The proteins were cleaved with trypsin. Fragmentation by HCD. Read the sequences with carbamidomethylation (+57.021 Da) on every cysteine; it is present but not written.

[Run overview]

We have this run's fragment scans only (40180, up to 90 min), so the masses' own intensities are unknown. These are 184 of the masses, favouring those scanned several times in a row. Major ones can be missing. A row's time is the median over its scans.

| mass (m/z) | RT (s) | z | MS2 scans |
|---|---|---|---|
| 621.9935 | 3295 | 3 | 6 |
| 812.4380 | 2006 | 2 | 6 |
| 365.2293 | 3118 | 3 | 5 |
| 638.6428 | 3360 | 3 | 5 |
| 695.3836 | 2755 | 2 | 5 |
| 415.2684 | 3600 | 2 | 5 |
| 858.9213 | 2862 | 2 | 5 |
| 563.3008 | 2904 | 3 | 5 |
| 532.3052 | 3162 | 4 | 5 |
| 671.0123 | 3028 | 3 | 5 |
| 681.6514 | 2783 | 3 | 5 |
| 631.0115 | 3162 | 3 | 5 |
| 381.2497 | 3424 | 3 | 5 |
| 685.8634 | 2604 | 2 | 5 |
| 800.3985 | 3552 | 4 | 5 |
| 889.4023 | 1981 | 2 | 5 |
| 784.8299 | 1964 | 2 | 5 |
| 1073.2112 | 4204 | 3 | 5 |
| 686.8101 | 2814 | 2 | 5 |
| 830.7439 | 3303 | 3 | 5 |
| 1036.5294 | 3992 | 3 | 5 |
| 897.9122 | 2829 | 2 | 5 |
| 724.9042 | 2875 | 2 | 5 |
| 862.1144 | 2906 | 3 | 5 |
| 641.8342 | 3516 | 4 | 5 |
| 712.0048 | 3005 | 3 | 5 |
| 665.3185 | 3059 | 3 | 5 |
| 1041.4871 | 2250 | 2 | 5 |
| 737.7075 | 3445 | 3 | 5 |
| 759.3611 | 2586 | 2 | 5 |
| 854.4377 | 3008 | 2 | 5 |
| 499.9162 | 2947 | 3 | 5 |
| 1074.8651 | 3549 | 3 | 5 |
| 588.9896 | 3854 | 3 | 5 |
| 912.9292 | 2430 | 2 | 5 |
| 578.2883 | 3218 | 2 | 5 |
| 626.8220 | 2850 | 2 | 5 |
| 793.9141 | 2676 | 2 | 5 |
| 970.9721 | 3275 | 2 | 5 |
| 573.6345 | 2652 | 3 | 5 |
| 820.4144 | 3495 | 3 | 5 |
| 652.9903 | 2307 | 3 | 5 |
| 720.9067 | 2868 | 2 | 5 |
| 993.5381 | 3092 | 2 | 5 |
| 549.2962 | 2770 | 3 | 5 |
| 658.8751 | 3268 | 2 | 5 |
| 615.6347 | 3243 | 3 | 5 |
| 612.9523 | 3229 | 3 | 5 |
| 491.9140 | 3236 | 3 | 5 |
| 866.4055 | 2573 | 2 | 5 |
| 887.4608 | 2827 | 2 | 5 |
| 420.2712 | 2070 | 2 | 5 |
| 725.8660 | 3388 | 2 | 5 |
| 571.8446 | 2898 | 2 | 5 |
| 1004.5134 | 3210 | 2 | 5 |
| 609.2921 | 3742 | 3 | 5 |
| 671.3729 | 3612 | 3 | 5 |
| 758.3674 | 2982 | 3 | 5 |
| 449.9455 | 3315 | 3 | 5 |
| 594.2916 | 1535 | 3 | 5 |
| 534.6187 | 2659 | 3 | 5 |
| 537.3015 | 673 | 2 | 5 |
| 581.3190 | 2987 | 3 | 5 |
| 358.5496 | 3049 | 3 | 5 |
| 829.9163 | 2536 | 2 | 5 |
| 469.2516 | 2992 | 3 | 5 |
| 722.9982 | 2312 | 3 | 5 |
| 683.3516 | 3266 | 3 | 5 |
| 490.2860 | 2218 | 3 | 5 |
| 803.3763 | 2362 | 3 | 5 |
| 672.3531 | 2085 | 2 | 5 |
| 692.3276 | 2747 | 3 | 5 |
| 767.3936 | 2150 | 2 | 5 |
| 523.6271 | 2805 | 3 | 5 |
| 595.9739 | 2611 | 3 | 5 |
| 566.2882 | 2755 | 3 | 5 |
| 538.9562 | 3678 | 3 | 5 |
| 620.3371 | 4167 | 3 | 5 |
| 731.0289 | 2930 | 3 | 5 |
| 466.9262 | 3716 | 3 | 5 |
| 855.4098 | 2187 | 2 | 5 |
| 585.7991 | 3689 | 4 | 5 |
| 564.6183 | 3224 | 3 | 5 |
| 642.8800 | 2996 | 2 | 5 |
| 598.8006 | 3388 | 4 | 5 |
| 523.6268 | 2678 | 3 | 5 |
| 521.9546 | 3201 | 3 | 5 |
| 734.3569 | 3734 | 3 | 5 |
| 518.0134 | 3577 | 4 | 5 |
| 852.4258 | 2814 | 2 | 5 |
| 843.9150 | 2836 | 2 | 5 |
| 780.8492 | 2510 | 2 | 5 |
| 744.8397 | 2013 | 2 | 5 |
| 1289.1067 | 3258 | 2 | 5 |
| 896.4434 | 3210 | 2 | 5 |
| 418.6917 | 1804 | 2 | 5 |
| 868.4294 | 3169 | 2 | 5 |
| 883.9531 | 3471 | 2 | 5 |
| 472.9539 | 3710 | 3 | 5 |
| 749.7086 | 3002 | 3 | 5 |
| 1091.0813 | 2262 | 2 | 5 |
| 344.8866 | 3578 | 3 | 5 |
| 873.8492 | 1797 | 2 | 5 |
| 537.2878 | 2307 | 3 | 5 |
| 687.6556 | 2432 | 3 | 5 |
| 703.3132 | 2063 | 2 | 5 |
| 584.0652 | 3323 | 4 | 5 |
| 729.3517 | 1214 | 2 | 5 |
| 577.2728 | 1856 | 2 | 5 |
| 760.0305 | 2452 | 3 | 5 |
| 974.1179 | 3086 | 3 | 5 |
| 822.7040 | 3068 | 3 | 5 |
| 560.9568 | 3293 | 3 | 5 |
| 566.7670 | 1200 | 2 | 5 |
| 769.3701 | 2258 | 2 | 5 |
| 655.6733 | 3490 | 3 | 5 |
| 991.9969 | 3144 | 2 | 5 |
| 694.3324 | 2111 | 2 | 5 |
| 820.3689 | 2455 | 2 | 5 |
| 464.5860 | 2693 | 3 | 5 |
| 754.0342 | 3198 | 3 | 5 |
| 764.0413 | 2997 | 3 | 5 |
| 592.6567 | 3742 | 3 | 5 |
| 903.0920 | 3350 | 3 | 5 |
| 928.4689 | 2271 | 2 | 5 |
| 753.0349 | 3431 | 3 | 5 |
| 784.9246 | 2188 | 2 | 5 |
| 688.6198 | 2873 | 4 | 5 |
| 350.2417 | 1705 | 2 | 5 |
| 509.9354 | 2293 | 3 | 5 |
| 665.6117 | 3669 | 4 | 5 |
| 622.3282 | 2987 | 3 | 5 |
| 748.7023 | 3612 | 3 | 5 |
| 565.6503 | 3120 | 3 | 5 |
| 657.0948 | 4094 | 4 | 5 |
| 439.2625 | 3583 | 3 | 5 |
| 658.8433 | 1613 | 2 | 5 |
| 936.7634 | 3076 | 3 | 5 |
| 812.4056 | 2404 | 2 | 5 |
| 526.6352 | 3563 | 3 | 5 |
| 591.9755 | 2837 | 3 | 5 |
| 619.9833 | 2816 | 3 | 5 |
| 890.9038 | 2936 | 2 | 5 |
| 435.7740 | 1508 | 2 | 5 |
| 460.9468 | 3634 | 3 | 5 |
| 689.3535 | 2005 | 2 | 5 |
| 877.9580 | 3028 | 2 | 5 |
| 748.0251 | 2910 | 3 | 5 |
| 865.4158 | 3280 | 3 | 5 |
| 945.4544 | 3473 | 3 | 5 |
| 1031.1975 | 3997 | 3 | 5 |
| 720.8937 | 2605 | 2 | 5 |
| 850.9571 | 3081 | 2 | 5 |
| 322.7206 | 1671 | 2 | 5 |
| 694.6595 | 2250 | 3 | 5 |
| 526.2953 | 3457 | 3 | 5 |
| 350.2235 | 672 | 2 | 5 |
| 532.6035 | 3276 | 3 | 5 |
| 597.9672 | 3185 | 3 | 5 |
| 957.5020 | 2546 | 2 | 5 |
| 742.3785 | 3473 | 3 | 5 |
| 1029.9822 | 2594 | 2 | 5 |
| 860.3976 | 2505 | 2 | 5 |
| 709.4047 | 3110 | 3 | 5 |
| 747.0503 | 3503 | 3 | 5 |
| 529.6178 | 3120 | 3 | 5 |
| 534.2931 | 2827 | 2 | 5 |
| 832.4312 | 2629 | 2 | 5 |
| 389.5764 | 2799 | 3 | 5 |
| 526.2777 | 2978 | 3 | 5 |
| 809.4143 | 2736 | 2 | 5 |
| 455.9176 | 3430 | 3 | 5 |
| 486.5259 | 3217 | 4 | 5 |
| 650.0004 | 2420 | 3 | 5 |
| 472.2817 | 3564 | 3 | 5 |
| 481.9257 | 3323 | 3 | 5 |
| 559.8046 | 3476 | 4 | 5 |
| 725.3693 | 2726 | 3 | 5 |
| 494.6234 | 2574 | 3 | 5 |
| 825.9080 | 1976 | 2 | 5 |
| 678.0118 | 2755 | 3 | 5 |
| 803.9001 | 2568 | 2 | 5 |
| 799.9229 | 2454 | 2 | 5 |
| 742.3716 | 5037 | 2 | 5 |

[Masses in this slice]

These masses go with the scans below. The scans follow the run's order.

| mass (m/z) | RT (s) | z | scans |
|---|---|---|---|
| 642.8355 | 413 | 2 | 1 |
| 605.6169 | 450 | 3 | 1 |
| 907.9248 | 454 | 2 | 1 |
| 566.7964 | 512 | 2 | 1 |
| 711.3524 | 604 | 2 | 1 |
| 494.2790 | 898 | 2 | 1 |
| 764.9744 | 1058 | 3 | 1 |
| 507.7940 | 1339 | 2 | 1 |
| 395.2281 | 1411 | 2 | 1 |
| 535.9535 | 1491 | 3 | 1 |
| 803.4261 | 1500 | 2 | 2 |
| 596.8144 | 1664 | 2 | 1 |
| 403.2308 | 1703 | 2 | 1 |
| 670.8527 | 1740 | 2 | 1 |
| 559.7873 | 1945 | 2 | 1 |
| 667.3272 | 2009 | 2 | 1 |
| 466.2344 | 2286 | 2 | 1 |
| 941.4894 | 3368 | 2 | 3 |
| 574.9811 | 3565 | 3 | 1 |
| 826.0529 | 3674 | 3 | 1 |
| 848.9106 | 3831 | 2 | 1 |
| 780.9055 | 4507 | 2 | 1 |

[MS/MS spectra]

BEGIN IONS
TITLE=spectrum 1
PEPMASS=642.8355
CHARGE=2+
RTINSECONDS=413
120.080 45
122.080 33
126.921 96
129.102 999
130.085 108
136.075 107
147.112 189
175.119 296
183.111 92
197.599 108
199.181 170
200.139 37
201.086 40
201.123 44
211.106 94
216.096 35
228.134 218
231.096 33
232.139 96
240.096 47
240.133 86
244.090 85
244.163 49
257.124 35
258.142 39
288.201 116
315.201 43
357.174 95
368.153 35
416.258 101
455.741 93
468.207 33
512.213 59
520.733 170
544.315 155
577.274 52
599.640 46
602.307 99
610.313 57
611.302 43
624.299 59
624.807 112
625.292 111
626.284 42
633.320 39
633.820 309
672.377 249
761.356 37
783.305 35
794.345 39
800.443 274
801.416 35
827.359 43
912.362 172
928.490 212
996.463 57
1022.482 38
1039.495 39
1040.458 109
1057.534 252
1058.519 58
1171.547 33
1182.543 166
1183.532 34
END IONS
First choice: INEQQQQQLR 0.99
Fragment matches: y1 +R (175.119), y2 +L (288.201), y3 +Q (416.258), y4 +Q (544.315), y5 +Q (672.377), y6 +Q (800.443), y7 +Q (928.490), y8 +E (1057.534), b2 +IN (228.134), b3 +E (357.174), b2-NH3 (211.106), b4-NH3 (468.207), a2 (200.139), parent-H2O 2+ (633.820)

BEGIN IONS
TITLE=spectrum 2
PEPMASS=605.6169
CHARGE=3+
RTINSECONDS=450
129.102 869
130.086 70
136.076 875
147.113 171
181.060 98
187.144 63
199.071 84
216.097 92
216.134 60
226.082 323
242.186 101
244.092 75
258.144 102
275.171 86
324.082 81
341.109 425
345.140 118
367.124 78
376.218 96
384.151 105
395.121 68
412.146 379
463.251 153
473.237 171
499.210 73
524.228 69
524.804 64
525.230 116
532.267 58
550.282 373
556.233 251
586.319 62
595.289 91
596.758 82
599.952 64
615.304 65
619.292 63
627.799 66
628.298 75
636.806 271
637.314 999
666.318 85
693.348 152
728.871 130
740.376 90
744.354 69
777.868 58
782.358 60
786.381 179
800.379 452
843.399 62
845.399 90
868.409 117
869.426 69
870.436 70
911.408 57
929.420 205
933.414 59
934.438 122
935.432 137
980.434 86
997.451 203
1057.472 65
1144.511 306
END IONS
First choice: ENDALKSQEYSSSTQK 0.99
Fragment matches: y1 +K (147.113), y2 +Q (275.171), y3 +T (376.218), y4 +S (463.251), y5 +S (550.282), y6 +S (637.314), y7 +Y (800.379), y8 +E (929.420), y9 +Q (1057.472), y10 +S (1144.511), y11 2+ +K (636.806), y12 2+ +L (693.348), y13 2+ +A (728.871), y14 2+ +D (786.381), y15 2+ +N (843.399), b2 +EN (244.092), y1-H2O (129.102), y1-NH3 (130.086), y2-NH3 (258.144), y5-H2O (532.267), y8-H2O (911.408), y11-H2O 2+ (627.799), y11-NH3 2+ (628.298), y14-NH3 2+ (777.868), b2-H2O (226.082), b3-H2O (341.109), b4-H2O (412.146), b5-H2O (525.230), b8-H2O (868.409), b9-H2O (997.451), a2 (216.097), KS internal (216.134), LK internal (242.186), SQE internal (345.140), KSQE internal (473.237), Y immonium (136.076)

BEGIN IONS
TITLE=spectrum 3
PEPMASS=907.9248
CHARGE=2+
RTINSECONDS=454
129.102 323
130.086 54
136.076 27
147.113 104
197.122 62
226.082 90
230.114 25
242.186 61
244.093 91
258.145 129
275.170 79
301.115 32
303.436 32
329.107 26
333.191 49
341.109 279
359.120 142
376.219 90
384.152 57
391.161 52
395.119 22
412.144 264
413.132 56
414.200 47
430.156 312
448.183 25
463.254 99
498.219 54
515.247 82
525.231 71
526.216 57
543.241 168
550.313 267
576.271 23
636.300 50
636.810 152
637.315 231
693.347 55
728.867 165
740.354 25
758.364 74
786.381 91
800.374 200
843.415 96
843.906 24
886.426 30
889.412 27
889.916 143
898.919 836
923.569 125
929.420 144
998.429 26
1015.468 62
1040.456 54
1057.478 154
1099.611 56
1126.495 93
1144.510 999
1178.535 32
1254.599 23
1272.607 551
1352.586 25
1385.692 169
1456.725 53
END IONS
Same neutral mass as scan 2, at another charge and at about the same time. The peaks in common include that scan's y7, y8, y9, y10, y11 2+, y12 2+, y13 2+ and y14 2+.
First choice: ENDALKSQEYSSSTQK 0.99
Fragment matches: y1 +K (147.113), y2 +Q (275.170), y3 +T (376.219), y4 +S (463.254), y6 +SS (637.315), y7 +Y (800.374), y8 +E (929.420), y9 +Q (1057.478), y10 +S (1144.510), y11 +K (1272.607), y11 2+ (636.810), y12 +L (1385.692), y12 2+ (693.347), y13 +A (1456.725), y13 2+ (728.867), y14 2+ +D (786.381), b2 +EN (244.093), b3 +D (359.120), b4 +A (430.156), b5 +L (543.241), b7 +KS (758.364), b8 +Q (886.426), b9 +E (1015.468), b10 +Y (1178.535), b12 +SS (1352.586), y1-H2O (129.102), y1-NH3 (130.086), y2-NH3 (258.145), y9-NH3 (1040.456), y10-H2O (1126.495), y11-H2O (1254.599), b2-H2O (226.082), b3-H2O (341.109), b4-H2O (412.144), b4-NH3 (413.132), b5-H2O (525.231), b5-NH3 (526.216), b7-H2O (740.354), a5 (515.247), parent-H2O 2+ (898.919), TQ internal (230.114), LK internal (242.186), NDA internal (301.115), NDAL internal (414.200), Y immonium (136.076)

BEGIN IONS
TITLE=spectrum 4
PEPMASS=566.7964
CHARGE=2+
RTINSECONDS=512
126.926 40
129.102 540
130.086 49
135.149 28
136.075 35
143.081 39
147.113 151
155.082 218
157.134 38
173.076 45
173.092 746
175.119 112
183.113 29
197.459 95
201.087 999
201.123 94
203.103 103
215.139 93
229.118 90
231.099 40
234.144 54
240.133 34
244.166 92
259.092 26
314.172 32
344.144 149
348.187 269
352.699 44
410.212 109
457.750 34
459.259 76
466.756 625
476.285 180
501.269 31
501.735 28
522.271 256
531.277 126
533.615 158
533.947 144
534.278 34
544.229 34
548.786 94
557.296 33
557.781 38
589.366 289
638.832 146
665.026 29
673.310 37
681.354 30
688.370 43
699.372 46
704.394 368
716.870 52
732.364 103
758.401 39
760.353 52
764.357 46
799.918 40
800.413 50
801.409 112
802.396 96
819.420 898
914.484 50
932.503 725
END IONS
First choice: AEIDDLKNSK 0.99
Fragment matches: y1 +K (147.113), y2 +S (234.144), y3 +N (348.187), y4 +K (476.285), y5 +L (589.366), y6 +D (704.394), y6 2+ (352.699), y7 +D (819.420), y7 2+ (410.212), y8 +I (932.503), y8 2+ (466.756), y9 2+ +E (531.277), b2 +AE (201.087), b3 +I (314.172), b5 +DD (544.229), y1-H2O (129.102), y1-NH3 (130.086), y4-NH3 (459.259), y7-H2O (801.409), y7-NH3 (802.396), y8-H2O 2+ (457.750), y9-H2O 2+ (522.271), a2 (173.092), ID-CO internal (201.123), ID internal (229.118), IDD internal (344.144)

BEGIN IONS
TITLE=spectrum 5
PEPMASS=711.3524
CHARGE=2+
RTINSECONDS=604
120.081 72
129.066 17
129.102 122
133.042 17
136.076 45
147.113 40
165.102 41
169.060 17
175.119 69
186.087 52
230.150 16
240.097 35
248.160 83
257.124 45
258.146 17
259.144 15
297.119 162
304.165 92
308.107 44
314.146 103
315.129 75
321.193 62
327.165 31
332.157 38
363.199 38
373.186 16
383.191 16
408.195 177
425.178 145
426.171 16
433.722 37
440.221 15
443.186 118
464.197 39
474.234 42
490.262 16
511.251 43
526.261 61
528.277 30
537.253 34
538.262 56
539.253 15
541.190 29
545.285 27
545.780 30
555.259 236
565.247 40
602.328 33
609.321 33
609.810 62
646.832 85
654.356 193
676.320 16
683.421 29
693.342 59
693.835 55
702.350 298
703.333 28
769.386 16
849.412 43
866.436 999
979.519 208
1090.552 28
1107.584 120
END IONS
First choice: EGQQLPDKYSTR 0.99
Fragment matches: y1 +R (175.119), y3 +ST (363.199), y4 +Y (526.261), y5 +K (654.356), y6 +D (769.386), y7 +P (866.436), y7 2+ (433.722), y8 +L (979.519), y8 2+ (490.262), y9 +Q (1107.584), y11 2+ +GQ (646.832), b3 +EGQ (315.129), b4 +Q (443.186), y7-NH3 (849.412), y9-NH3 (1090.552), y9-H2O 2+ (545.285), y9-NH3 2+ (545.780), y10-H2O 2+ (609.321), y10-NH3 2+ (609.810), b2-H2O (169.060), b3-H2O (297.119), b4-H2O (425.178), b5-H2O (538.262), parent-H2O 2+ (702.350), GQ internal (186.087), QQ internal (257.124), GQQ internal (314.146), Y immonium (136.076)

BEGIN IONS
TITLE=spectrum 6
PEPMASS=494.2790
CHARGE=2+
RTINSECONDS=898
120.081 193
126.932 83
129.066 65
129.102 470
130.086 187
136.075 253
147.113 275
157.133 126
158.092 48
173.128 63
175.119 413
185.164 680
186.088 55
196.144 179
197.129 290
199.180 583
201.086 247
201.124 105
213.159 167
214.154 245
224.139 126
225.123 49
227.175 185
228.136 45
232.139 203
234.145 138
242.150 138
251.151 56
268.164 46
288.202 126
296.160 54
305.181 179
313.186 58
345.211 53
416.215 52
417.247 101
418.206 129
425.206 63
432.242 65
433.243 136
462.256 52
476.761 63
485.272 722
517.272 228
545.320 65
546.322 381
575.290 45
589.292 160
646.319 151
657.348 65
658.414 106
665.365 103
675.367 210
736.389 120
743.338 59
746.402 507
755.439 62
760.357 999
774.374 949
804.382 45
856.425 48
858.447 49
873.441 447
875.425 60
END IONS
First choice: QLAELQASK 0.99
Fragment matches: y1 +K (147.113), y2 +S (234.145), y3 +A (305.181), y4 +Q (433.243), y5 +L (546.322), y6 +E (675.367), y7 +A (746.402), b2 +QL (242.150), b3 +A (313.186), y1-H2O (129.102), y1-NH3 (130.086), y4-NH3 (416.215), y6-H2O (657.348), b2-H2O (224.139), b2-NH3 (225.123), b3-NH3 (296.160), b4-NH3 (425.206), b6-H2O (665.365), b7-H2O (736.389), a2 (214.154), parent-H2O 2+ (485.272)

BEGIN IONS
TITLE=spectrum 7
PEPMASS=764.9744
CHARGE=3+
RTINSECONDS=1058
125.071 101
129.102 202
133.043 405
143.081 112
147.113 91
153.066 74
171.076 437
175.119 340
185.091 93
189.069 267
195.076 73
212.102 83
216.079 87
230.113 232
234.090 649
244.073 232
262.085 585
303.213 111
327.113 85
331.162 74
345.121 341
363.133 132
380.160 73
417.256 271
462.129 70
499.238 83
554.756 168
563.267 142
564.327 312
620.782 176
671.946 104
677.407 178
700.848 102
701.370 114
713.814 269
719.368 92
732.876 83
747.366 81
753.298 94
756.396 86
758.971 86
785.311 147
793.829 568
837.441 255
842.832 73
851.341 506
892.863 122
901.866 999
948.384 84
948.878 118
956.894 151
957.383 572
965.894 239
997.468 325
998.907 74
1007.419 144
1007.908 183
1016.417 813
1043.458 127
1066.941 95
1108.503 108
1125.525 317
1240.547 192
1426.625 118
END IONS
First choice: CTTQTDCGEDQCCLFNKR 0.99
Fragment matches: y1 +R (175.119), y2 +K (303.213), y3 +N (417.256), y4 +F (564.327), y5 +L (677.407), y6 +C (837.441), y7 +C (997.468), y7 2+ (499.238), y8 +Q (1125.525), y8 2+ (563.267), y9 +D (1240.547), y9 2+ (620.782), y11 +GE (1426.625), y11 2+ (713.814), y12 2+ +C (793.829), y13 2+ +D (851.341), y14 2+ +T (901.866), y15 2+ +Q (965.894), y16 2+ +T (1016.417), y17 2+ +T (1066.941), b2 +CT (262.085), b3 +T (363.133), y8-NH3 (1108.503), y8-NH3 2+ (554.756), y12-NH3 2+ (785.311), y13-NH3 2+ (842.832), y14-H2O 2+ (892.863), y15-H2O 2+ (956.894), y15-NH3 2+ (957.383), y16-H2O 2+ (1007.419), y16-NH3 2+ (1007.908), b2-H2O (244.073), b3-H2O (345.121), a1 (133.043), a2 (234.090), parent-H2O 3+ (758.971), TQ-H2O internal (212.102), TQ internal (230.113), TTQ internal (331.162), DCGE internal (462.129)

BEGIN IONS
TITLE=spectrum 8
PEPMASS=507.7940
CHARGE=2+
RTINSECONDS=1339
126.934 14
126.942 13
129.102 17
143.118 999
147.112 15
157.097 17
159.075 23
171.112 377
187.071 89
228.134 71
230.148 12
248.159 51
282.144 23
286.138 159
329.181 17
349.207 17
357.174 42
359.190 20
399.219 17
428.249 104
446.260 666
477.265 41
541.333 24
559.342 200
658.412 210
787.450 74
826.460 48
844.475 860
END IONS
First choice: AVGEVLPTTK 0.99
Fragment matches: y1 +K (147.112), y2 +T (248.159), y3 +T (349.207), y4 +P (446.260), y5 +L (559.342), y6 +V (658.412), y7 +E (787.450), y8 +G (844.475), b2 +AV (171.112), b3 +G (228.134), b4 +E (357.174), y1-H2O (129.102), y2-H2O (230.148), y4-H2O (428.249), y5-H2O (541.333), y8-H2O (826.460), a2 (143.118), a4 (329.181), VG internal (157.097), GE-CO internal (159.075), GE internal (187.071), VGE internal (286.138)

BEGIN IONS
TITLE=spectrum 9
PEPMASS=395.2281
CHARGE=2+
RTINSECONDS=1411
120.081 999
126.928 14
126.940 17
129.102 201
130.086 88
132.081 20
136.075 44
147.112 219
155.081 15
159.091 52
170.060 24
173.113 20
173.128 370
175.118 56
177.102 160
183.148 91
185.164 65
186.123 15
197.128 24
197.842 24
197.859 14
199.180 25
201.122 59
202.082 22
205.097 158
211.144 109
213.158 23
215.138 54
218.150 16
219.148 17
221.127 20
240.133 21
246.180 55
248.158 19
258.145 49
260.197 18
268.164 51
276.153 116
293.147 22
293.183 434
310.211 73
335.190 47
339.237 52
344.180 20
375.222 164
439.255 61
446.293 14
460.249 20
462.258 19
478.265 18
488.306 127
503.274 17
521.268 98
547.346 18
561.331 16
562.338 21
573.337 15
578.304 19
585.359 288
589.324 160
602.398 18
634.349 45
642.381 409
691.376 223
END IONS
First choice: FGPLVEK 0.95
Fragment matches: y1 +K (147.112), y2 +E (276.153), y3 +V (375.222), y4 +L (488.306), y5 +P (585.359), y5 2+ (293.183), y6 +G (642.381), b2 +FG (205.097), y1-H2O (129.102), y1-NH3 (130.086), y2-H2O (258.145), a2 (177.102), GP internal (155.081), PL-CO internal (183.148), LV-CO internal (185.164), PL internal (211.144), LV internal (213.158), GPL internal (268.164), PLV internal (310.211), PLVE internal (439.255), F immonium (120.081)

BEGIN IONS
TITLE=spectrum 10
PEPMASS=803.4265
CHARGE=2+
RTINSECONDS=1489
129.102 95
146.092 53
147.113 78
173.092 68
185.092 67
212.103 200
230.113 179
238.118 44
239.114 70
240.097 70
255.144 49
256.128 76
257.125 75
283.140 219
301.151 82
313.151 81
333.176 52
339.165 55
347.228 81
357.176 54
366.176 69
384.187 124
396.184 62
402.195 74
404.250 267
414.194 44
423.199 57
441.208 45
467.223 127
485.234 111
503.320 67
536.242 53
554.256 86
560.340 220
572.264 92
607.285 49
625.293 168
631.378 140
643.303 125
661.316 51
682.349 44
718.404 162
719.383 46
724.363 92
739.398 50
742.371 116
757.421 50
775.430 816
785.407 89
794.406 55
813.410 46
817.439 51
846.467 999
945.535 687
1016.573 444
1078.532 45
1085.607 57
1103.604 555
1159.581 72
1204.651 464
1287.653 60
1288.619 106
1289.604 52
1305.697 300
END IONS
First choice: GATATTSAVAGSAGVGSLK 0.99
Fragment matches: y1 +K (147.113), y3 +SL (347.228), y4 +G (404.250), y5 +V (503.320), y6 +G (560.340), y7 +A (631.378), y8 +S (718.404), y9 +G (775.430), y10 +A (846.467), y11 +V (945.535), y12 +A (1016.573), y13 +S (1103.604), y14 +T (1204.651), y15 +T (1305.697), y17 2+ +TA (739.398), b3 +GAT (230.113), b4 +A (301.151), b5 +T (402.195), b8 +TSA (661.316), y1-H2O (129.102), y9-H2O (757.421), b3-H2O (212.103), b4-H2O (283.140), b5-H2O (384.187), b6-H2O (485.234), b7-H2O (572.264), b8-H2O (643.303), b9-H2O (742.371), b10-H2O (813.410), AT internal (173.092)

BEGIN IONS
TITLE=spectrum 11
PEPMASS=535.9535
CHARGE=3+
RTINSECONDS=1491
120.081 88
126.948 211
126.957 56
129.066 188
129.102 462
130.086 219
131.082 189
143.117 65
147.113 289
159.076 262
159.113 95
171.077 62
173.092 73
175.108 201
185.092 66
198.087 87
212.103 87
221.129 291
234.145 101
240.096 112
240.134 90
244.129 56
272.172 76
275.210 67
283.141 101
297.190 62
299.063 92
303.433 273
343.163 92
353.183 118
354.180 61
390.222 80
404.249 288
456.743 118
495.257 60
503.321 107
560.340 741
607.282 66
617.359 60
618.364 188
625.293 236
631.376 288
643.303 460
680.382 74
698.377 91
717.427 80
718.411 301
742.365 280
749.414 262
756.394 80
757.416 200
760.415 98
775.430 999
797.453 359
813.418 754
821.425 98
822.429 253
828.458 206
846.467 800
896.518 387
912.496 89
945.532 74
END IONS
The same neutral mass as scan 10, at another charge and at about the same time. The peaks in common include scan 10's y4, y5, y6, y7, y8, y9, y10 and y11.
First choice: GATATTSAVAGSAGVGSLK 0.99
Fragment matches: y1 +K (147.113), y4 +GSL (404.249), y5 +V (503.321), y6 +G (560.340), y7 +A (631.376), y8 +S (718.411), y9 +G (775.430), y10 +A (846.467), y11 +V (945.532), b2 +GA (129.066), y1-H2O (129.102), y1-NH3 (130.086), y9-H2O (757.416), y10-H2O (828.458), b3-H2O (212.103), b4-H2O (283.141), b8-H2O (643.303), b9-H2O (742.365), b10-H2O (813.418), SA-CO internal (131.082), SA internal (159.076), AT internal (173.092), ATA internal (244.129)

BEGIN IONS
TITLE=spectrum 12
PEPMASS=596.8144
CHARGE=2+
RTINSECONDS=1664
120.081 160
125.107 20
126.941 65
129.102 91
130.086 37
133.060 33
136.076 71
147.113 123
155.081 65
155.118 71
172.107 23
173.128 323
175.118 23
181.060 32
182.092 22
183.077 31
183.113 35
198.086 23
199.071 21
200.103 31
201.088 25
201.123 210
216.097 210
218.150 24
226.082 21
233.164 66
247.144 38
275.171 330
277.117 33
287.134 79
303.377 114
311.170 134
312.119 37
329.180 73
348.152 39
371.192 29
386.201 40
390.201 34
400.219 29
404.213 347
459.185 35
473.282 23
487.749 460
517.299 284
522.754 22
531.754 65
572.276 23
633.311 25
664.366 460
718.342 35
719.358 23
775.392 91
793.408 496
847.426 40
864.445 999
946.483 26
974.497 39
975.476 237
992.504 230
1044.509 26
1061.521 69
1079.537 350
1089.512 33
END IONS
First choice: LSQAEFIEGAK 0.99
Fragment matches: y1 +K (147.113), y2 +A (218.150), y3 +G (275.171), y4 +E (404.213), y5 +I (517.299), y6 +F (664.366), y7 +E (793.408), y8 +A (864.445), y9 +Q (992.504), y10 +S (1079.537), b2 +LS (201.123), b3 +Q (329.180), b4 +A (400.219), b9 (975.476), y1-H2O (129.102), y1-NH3 (130.086), y4-H2O (386.201), y7-H2O (775.392), y8-NH3 (847.426), y9-H2O (974.497), y9-H2O 2+ (487.749), y10-H2O (1061.521), y10-NH3 2+ (531.754), b2-H2O (183.113), b3-H2O (311.170), a2 (173.128), QA-CO internal (172.107), AE-H2O internal (183.077), SQ-H2O internal (198.086), QA internal (200.103), AE internal (201.088), SQ internal (216.097), EF internal (277.117), SQA internal (287.134), IEGA internal (371.192), EFI internal (390.201), F immonium (120.081)

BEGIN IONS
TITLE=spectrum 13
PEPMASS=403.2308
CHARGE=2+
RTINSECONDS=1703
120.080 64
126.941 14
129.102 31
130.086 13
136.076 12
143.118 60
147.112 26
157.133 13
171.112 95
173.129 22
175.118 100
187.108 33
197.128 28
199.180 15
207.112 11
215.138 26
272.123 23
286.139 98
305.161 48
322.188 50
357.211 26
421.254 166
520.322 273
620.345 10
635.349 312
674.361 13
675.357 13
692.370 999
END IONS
First choice: IGDVVFR 0.98
Fragment matches: y1 +R (175.118), y2 +F (322.188), y3 +V (421.254), y4 +V (520.322), y5 +D (635.349), y6 +G (692.370), b2 +IG (171.112), b3 +D (286.139), y2-NH3 (305.161), y6-H2O (674.361), a2 (143.118), GDV internal (272.123), F immonium (120.080)

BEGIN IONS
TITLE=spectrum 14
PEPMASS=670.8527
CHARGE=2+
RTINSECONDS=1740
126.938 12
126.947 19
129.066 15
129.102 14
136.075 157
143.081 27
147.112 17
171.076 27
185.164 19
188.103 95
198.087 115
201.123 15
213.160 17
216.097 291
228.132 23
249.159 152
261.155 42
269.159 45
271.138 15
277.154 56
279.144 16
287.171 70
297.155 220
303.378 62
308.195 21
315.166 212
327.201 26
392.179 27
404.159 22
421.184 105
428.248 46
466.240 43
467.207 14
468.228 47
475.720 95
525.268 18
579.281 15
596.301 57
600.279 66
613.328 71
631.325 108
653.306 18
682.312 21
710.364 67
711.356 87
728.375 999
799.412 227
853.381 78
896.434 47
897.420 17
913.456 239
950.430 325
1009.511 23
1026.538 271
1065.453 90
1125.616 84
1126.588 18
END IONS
First choice: NTVLNAPPLCNK 0.99
Fragment matches: y1 +K (147.112), y2 +N (261.155), y3 +C (421.184), y5 +PL (631.325), y6 +P (728.375), y7 +A (799.412), y8 +N (913.456), y9 +L (1026.538), y10 +V (1125.616), b2 +NT (216.097), b3 +V (315.166), b4 +L (428.248), b6 +NA (613.328), y1-H2O (129.102), y3-NH3 (404.159), y8-NH3 (896.434), y9-NH3 (1009.511), b2-H2O (198.087), b3-H2O (297.155), b5-NH3 (525.268), b6-NH3 (596.301), a2 (188.103), a3 (287.171), VL-CO internal (185.164), TV internal (201.123), VL internal (213.160), LN internal (228.132), PPL internal (308.195), VLN internal (327.201), PPLC internal (468.228)
Further peaks fit a co-eluting peptide: YLDPGNTDFSGR [z=2] - b2 (277.154), b3 (392.179), y4 (466.240), y6 (682.312), y8 (853.381), y9 (950.430), y10 (1065.453)

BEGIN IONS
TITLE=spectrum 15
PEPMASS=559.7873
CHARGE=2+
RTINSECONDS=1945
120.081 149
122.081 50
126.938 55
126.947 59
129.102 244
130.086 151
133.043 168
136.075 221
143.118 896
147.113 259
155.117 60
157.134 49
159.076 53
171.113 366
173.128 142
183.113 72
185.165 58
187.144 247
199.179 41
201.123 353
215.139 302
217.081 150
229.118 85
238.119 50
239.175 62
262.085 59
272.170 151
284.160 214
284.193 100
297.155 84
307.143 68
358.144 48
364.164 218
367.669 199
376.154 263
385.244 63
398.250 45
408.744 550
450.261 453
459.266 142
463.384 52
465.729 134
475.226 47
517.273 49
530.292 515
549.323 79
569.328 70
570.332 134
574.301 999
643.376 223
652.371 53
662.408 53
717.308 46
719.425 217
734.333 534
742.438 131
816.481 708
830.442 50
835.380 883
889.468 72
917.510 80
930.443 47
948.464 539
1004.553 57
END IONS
First choice: GILTCPLGCK 0.99
Fragment matches: y1 +K (147.113), y2 +C (307.143), y3 +G (364.164), y5 +PL (574.301), y6 +C (734.333), y6 2+ (367.669), y7 +T (835.380), y8 +L (948.464), b2 +GI (171.113), b4 +LT (385.244), y1-H2O (129.102), y1-NH3 (130.086), y6-NH3 (717.308), y8-H2O 2+ (465.729), a2 (143.118), LT-CO internal (187.144), LT internal (215.139), TC internal (262.085), C(cam) immonium (133.043)

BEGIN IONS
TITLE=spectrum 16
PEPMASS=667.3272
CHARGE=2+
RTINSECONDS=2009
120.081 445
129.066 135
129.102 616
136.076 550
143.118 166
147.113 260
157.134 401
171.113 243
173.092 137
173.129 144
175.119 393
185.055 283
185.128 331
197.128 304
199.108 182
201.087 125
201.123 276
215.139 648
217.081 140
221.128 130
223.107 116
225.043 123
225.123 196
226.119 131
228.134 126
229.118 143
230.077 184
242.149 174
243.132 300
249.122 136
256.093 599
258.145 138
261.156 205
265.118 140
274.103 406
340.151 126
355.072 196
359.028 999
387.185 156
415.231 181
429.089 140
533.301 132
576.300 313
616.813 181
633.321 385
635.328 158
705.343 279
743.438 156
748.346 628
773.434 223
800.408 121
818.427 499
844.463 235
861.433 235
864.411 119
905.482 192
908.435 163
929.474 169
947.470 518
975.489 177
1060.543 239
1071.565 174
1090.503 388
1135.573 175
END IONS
First choice: DSALELESEVNK 0.99
Fragment matches: y1 +K (147.113), y2 +N (261.156), y5 +SEV (576.300), y6 +E (705.343), y7 +L (818.427), y8 +E (947.470), b3 +DSA (274.103), b4 +L (387.185), y1-H2O (129.102), b2-H2O (185.055), b3-H2O (256.093)

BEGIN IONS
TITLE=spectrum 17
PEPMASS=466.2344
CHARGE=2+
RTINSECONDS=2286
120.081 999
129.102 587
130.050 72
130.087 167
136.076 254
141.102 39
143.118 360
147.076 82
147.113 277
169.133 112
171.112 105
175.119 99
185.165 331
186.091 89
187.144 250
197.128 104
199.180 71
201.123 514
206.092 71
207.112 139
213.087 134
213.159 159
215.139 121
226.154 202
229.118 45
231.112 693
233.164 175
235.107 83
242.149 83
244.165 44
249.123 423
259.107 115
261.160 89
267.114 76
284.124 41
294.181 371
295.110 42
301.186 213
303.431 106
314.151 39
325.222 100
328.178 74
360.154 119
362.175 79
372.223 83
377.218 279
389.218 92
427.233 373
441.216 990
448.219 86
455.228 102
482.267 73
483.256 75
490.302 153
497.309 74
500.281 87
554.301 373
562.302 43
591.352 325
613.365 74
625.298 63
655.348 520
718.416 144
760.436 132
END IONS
First choice: EFTIM[Oxidation]FK 0.99
Fragment matches: y1 +K (147.113), y2 +F (294.181), y3 +M[Oxidation] (441.216), y4 +I (554.301), y5 +T (655.348), y5 2+ (328.178), y1-H2O (129.102), y1-NH3 (130.087), y3-CH4SO (377.218), y4-CH4SO (490.302), y5-CH4SO (591.352), b2-H2O (259.107), b3-H2O (360.154), a2 (249.123), TIM[Oxidation] internal (362.175), F immonium (120.081)

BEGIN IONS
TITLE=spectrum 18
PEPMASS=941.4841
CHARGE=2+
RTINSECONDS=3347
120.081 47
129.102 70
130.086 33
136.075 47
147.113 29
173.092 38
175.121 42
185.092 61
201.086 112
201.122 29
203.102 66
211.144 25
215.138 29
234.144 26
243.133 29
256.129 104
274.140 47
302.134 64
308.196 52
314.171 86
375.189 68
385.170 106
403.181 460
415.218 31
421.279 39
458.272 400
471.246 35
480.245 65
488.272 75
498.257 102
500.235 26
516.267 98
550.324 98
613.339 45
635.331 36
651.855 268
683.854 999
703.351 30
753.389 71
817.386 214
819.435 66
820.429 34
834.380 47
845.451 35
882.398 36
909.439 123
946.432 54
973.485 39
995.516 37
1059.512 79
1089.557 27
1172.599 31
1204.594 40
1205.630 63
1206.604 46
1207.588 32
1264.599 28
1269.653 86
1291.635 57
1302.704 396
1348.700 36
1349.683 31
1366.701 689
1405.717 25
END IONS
First choice: TTAEIPPILEPM[Oxidation]DPVSR 0.99
Fragment matches: y1 +R (175.121), y4 +PVS (458.272), y7 +PM[Oxidation]D (817.386), y8 +E (946.432), y9 +L (1059.512), y10 +I (1172.599), y11 +P (1269.653), y11 2+ (635.331), y12 +P (1366.701), y12 2+ (683.854), b2 +TT (203.102), b3 +A (274.140), b4 +E (403.181), b5 +I (516.267), y7-CH4SO (753.389), y9-CH4SO (995.516), y12-CH4SO (1302.704), y12-H2O (1348.700), y12-NH3 (1349.683), y12-CH4SO 2+ (651.855), b2-H2O (185.092), b3-H2O (256.129), b4-H2O (385.170), b5-H2O (498.257), a4 (375.189), a5 (488.272), TA internal (173.092), AE internal (201.086), IP internal (211.144), EI-CO internal (215.138), EI internal (243.133), TAE internal (302.134), IPP internal (308.196), AEI internal (314.171), TAEI internal (415.218), IPPI internal (421.279), PPILE internal (550.324)

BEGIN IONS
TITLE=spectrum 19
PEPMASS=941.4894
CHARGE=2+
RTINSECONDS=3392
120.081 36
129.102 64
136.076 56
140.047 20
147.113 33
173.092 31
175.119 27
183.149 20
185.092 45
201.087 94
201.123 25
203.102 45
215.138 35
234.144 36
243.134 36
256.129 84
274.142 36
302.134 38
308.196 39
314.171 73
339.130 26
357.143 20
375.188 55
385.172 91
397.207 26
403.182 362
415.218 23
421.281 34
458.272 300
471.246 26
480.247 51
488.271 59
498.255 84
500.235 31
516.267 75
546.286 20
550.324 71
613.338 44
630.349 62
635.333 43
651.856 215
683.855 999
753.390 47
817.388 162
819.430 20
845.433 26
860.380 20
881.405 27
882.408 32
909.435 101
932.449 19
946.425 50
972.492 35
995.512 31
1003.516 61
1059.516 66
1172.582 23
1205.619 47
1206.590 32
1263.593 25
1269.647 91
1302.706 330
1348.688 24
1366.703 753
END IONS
Same precursor as scan 18. Recurring here: scan 18's y4, y7, y8, y9, y11, y11 2+, y12 and y12 2+.
First choice: TTAEIPPILEPM[Oxidation]DPVSR 0.99
Fragment matches: y1 +R (175.119), y4 +PVS (458.272), y7 +PM[Oxidation]D (817.388), y8 +E (946.425), y9 +L (1059.516), y11 +PI (1269.647), y11 2+ (635.333), y12 +P (1366.703), y12 2+ (683.855), b2 +TT (203.102), b3 +A (274.142), b4 +E (403.182), b5 +I (516.267), y7-CH4SO (753.390), y9-CH4SO (995.512), y12-CH4SO (1302.706), y12-H2O (1348.688), y12-CH4SO 2+ (651.856), b2-H2O (185.092), b3-H2O (256.129), b4-H2O (385.172), b5-H2O (498.255), a4 (375.188), a5 (488.271), TA internal (173.092), AE internal (201.087), EI-CO internal (215.138), EI internal (243.134), TAE internal (302.134), IPP internal (308.196), AEI internal (314.171), TAEI internal (415.218), IPPI internal (421.281), PPILE internal (550.324)

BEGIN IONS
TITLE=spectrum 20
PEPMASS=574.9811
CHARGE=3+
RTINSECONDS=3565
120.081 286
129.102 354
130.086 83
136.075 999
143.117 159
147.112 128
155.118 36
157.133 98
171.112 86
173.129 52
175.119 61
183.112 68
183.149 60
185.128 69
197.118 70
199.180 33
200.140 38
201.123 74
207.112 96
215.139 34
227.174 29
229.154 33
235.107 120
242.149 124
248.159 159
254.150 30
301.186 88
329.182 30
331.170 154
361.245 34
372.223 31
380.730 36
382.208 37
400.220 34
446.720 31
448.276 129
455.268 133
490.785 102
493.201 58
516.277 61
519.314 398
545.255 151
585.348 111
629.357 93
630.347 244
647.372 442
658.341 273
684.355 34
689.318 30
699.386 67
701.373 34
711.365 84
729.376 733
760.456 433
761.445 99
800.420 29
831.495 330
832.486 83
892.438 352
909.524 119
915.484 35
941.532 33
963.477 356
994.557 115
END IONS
First choice: KAESELAYALQASITK 0.99
Fragment matches: y1 +K (147.112), y2 +T (248.159), y3 +I (361.245), y4 +S (448.276), y5 +A (519.314), y6 +Q (647.372), y7 +L (760.456), y7 2+ (380.730), y8 +A (831.495), y9 +Y (994.557), b2 +KA (200.140), b3 +E (329.182), b5 +SE (545.255), b6 +L (658.341), b7 +A (729.376), b8 +Y (892.438), b8 2+ (446.720), b9 +A (963.477), y1-H2O (129.102), y1-NH3 (130.086), y6-H2O (629.357), y6-NH3 (630.347), b2-NH3 (183.112), b7-H2O (711.365), a3 (301.186), LA-CO internal (157.133), SI-CO internal (173.129), LA internal (185.128), SI internal (201.123), AY-CO internal (207.112), IT internal (215.139), AY internal (235.107), LQ internal (242.149), LQAS internal (400.220), Y immonium (136.075)

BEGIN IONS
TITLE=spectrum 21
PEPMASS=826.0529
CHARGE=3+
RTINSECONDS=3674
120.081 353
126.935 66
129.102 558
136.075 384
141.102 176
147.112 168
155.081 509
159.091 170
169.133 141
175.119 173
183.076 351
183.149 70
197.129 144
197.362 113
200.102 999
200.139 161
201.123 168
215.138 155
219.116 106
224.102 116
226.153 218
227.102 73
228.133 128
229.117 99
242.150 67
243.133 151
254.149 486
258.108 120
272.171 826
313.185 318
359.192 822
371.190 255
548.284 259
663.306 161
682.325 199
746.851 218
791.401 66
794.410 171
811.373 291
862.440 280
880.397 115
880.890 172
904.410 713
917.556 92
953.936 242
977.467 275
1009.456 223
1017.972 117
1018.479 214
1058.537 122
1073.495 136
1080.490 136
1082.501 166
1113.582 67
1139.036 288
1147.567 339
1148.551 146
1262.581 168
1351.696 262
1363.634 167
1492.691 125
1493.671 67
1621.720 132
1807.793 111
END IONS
First choice: AQLEQVWEETDGLDAKDFEPR 0.90
Fragment matches: y1 +R (175.119), y2 +P (272.171), y4 +FE (548.284), y5 +D (663.306), y6 +K (791.401), y7 +A (862.440), y8 +D (977.467), y10 +GL (1147.567), y11 +D (1262.581), y12 +T (1363.634), y12 2+ (682.325), y13 +E (1492.691), y13 2+ (746.851), y14 +E (1621.720), y14 2+ (811.373), y15 +W (1807.793), y15 2+ (904.410), y16 2+ +V (953.936), y17 2+ +Q (1017.972), y18 2+ +E (1082.501), y19 2+ +L (1139.036), b2 +AQ (200.102), b3 +L (313.185), y17-NH3 2+ (1009.456), y18-H2O 2+ (1073.495), b2-NH3 (183.076), AK internal (200.139), LD-CO internal (201.123), LE-CO internal (215.138), EP internal (227.102), QV internal (228.133), LD internal (229.117), QL internal (242.150), LE internal (243.133), EQ internal (258.108), QLE internal (371.190), F immonium (120.081), W immonium (159.091), y17 2+ M+1 (1018.479)

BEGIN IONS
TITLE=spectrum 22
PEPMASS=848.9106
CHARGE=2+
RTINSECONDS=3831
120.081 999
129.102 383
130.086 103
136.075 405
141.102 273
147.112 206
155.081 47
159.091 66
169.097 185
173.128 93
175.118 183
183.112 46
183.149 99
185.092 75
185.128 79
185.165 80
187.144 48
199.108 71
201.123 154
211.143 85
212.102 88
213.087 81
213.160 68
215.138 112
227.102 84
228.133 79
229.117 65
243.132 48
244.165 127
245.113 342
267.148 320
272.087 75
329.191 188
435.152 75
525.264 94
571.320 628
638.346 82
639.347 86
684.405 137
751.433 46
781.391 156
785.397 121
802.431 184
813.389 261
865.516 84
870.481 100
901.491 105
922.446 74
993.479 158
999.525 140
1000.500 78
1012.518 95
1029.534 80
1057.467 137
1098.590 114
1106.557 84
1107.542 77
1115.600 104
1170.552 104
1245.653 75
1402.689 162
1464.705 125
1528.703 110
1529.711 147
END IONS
First choice: APPNFIAM[Oxidation]YFAEPGR 0.90
Fragment matches: y1 +R (175.118), y3 +PG (329.191), y9 (1057.467), y10 +I (1170.552), y13 +PNF (1528.703), y14 2+ +P (813.389), b2 +AP (169.097), y10-CH4SO (1106.557), y14-CH4SO 2+ (781.391), a2 (141.102), F immonium (120.081), Y immonium (136.075), y13 M+1 (1529.711)

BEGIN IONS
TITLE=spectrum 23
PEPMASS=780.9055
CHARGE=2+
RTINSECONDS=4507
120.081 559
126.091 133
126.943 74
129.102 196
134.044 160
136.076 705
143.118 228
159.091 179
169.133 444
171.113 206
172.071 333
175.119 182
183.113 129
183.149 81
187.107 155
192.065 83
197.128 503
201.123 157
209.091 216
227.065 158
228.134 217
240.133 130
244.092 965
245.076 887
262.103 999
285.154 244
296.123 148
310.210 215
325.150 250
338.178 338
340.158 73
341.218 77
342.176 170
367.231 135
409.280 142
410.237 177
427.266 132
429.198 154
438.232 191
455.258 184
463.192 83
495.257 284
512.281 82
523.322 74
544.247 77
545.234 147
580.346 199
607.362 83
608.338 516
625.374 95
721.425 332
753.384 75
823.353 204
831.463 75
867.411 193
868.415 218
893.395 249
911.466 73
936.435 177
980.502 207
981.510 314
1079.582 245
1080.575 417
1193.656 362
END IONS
First choice: GNLGLGLIGFGNSVQD 0.95
Fragment matches: y1 +D (134.044), y2 +Q (262.103), y8 (823.353), y9 +I (936.435), b2 +GN (172.071), b3 +L (285.154), b4 +G (342.176), b5 +L (455.258), b6 +G (512.281), b7 +L (625.374), y2-H2O (244.092), y2-NH3 (245.076), b4-NH3 (325.150), b5-NH3 (438.232), b6-NH3 (495.257), b7-H2O (607.362), b7-NH3 (608.338), b8-NH3 (721.425), a5 (427.266), LG-CO internal (143.118), LG internal (171.113), SV internal (187.107), NL internal (228.134), LGLG internal (341.218), F immonium (120.081)

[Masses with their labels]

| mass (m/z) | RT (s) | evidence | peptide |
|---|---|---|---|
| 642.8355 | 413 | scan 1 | INEQQQQQLR |
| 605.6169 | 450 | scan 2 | ENDALKSQEYSSSTQK |
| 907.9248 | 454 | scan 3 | ENDALKSQEYSSSTQK |
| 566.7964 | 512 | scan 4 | AEIDDLKNSK |
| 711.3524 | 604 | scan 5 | EGQQLPDKYSTR |
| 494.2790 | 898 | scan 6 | QLAELQASK |
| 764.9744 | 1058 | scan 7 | CTTQTDCGEDQCCLFNKR |
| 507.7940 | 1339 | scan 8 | AVGEVLPTTK |
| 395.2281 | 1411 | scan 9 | FGPLVEK |
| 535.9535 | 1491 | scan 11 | GATATTSAVAGSAGVGSLK |
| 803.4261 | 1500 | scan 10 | GATATTSAVAGSAGVGSLK |
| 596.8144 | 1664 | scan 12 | LSQAEFIEGAK |
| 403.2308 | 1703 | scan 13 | IGDVVFR |
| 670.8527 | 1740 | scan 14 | NTVLNAPPLCNK |
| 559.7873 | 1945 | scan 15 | GILTCPLGCK |
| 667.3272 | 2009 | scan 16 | DSALELESEVNK |
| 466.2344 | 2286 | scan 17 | EFTIM[Oxidation]FK |
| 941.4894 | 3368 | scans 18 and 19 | TTAEIPPILEPM[Oxidation]DPVSR |
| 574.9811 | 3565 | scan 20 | KAESELAYALQASITK |
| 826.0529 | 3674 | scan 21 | AQLEQVWEETDGLDAKDFEPR |
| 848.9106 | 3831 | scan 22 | APPNFIAM[Oxidation]YFAEPGR |
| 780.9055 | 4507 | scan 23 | GNLGLGLIGFGNSVQD |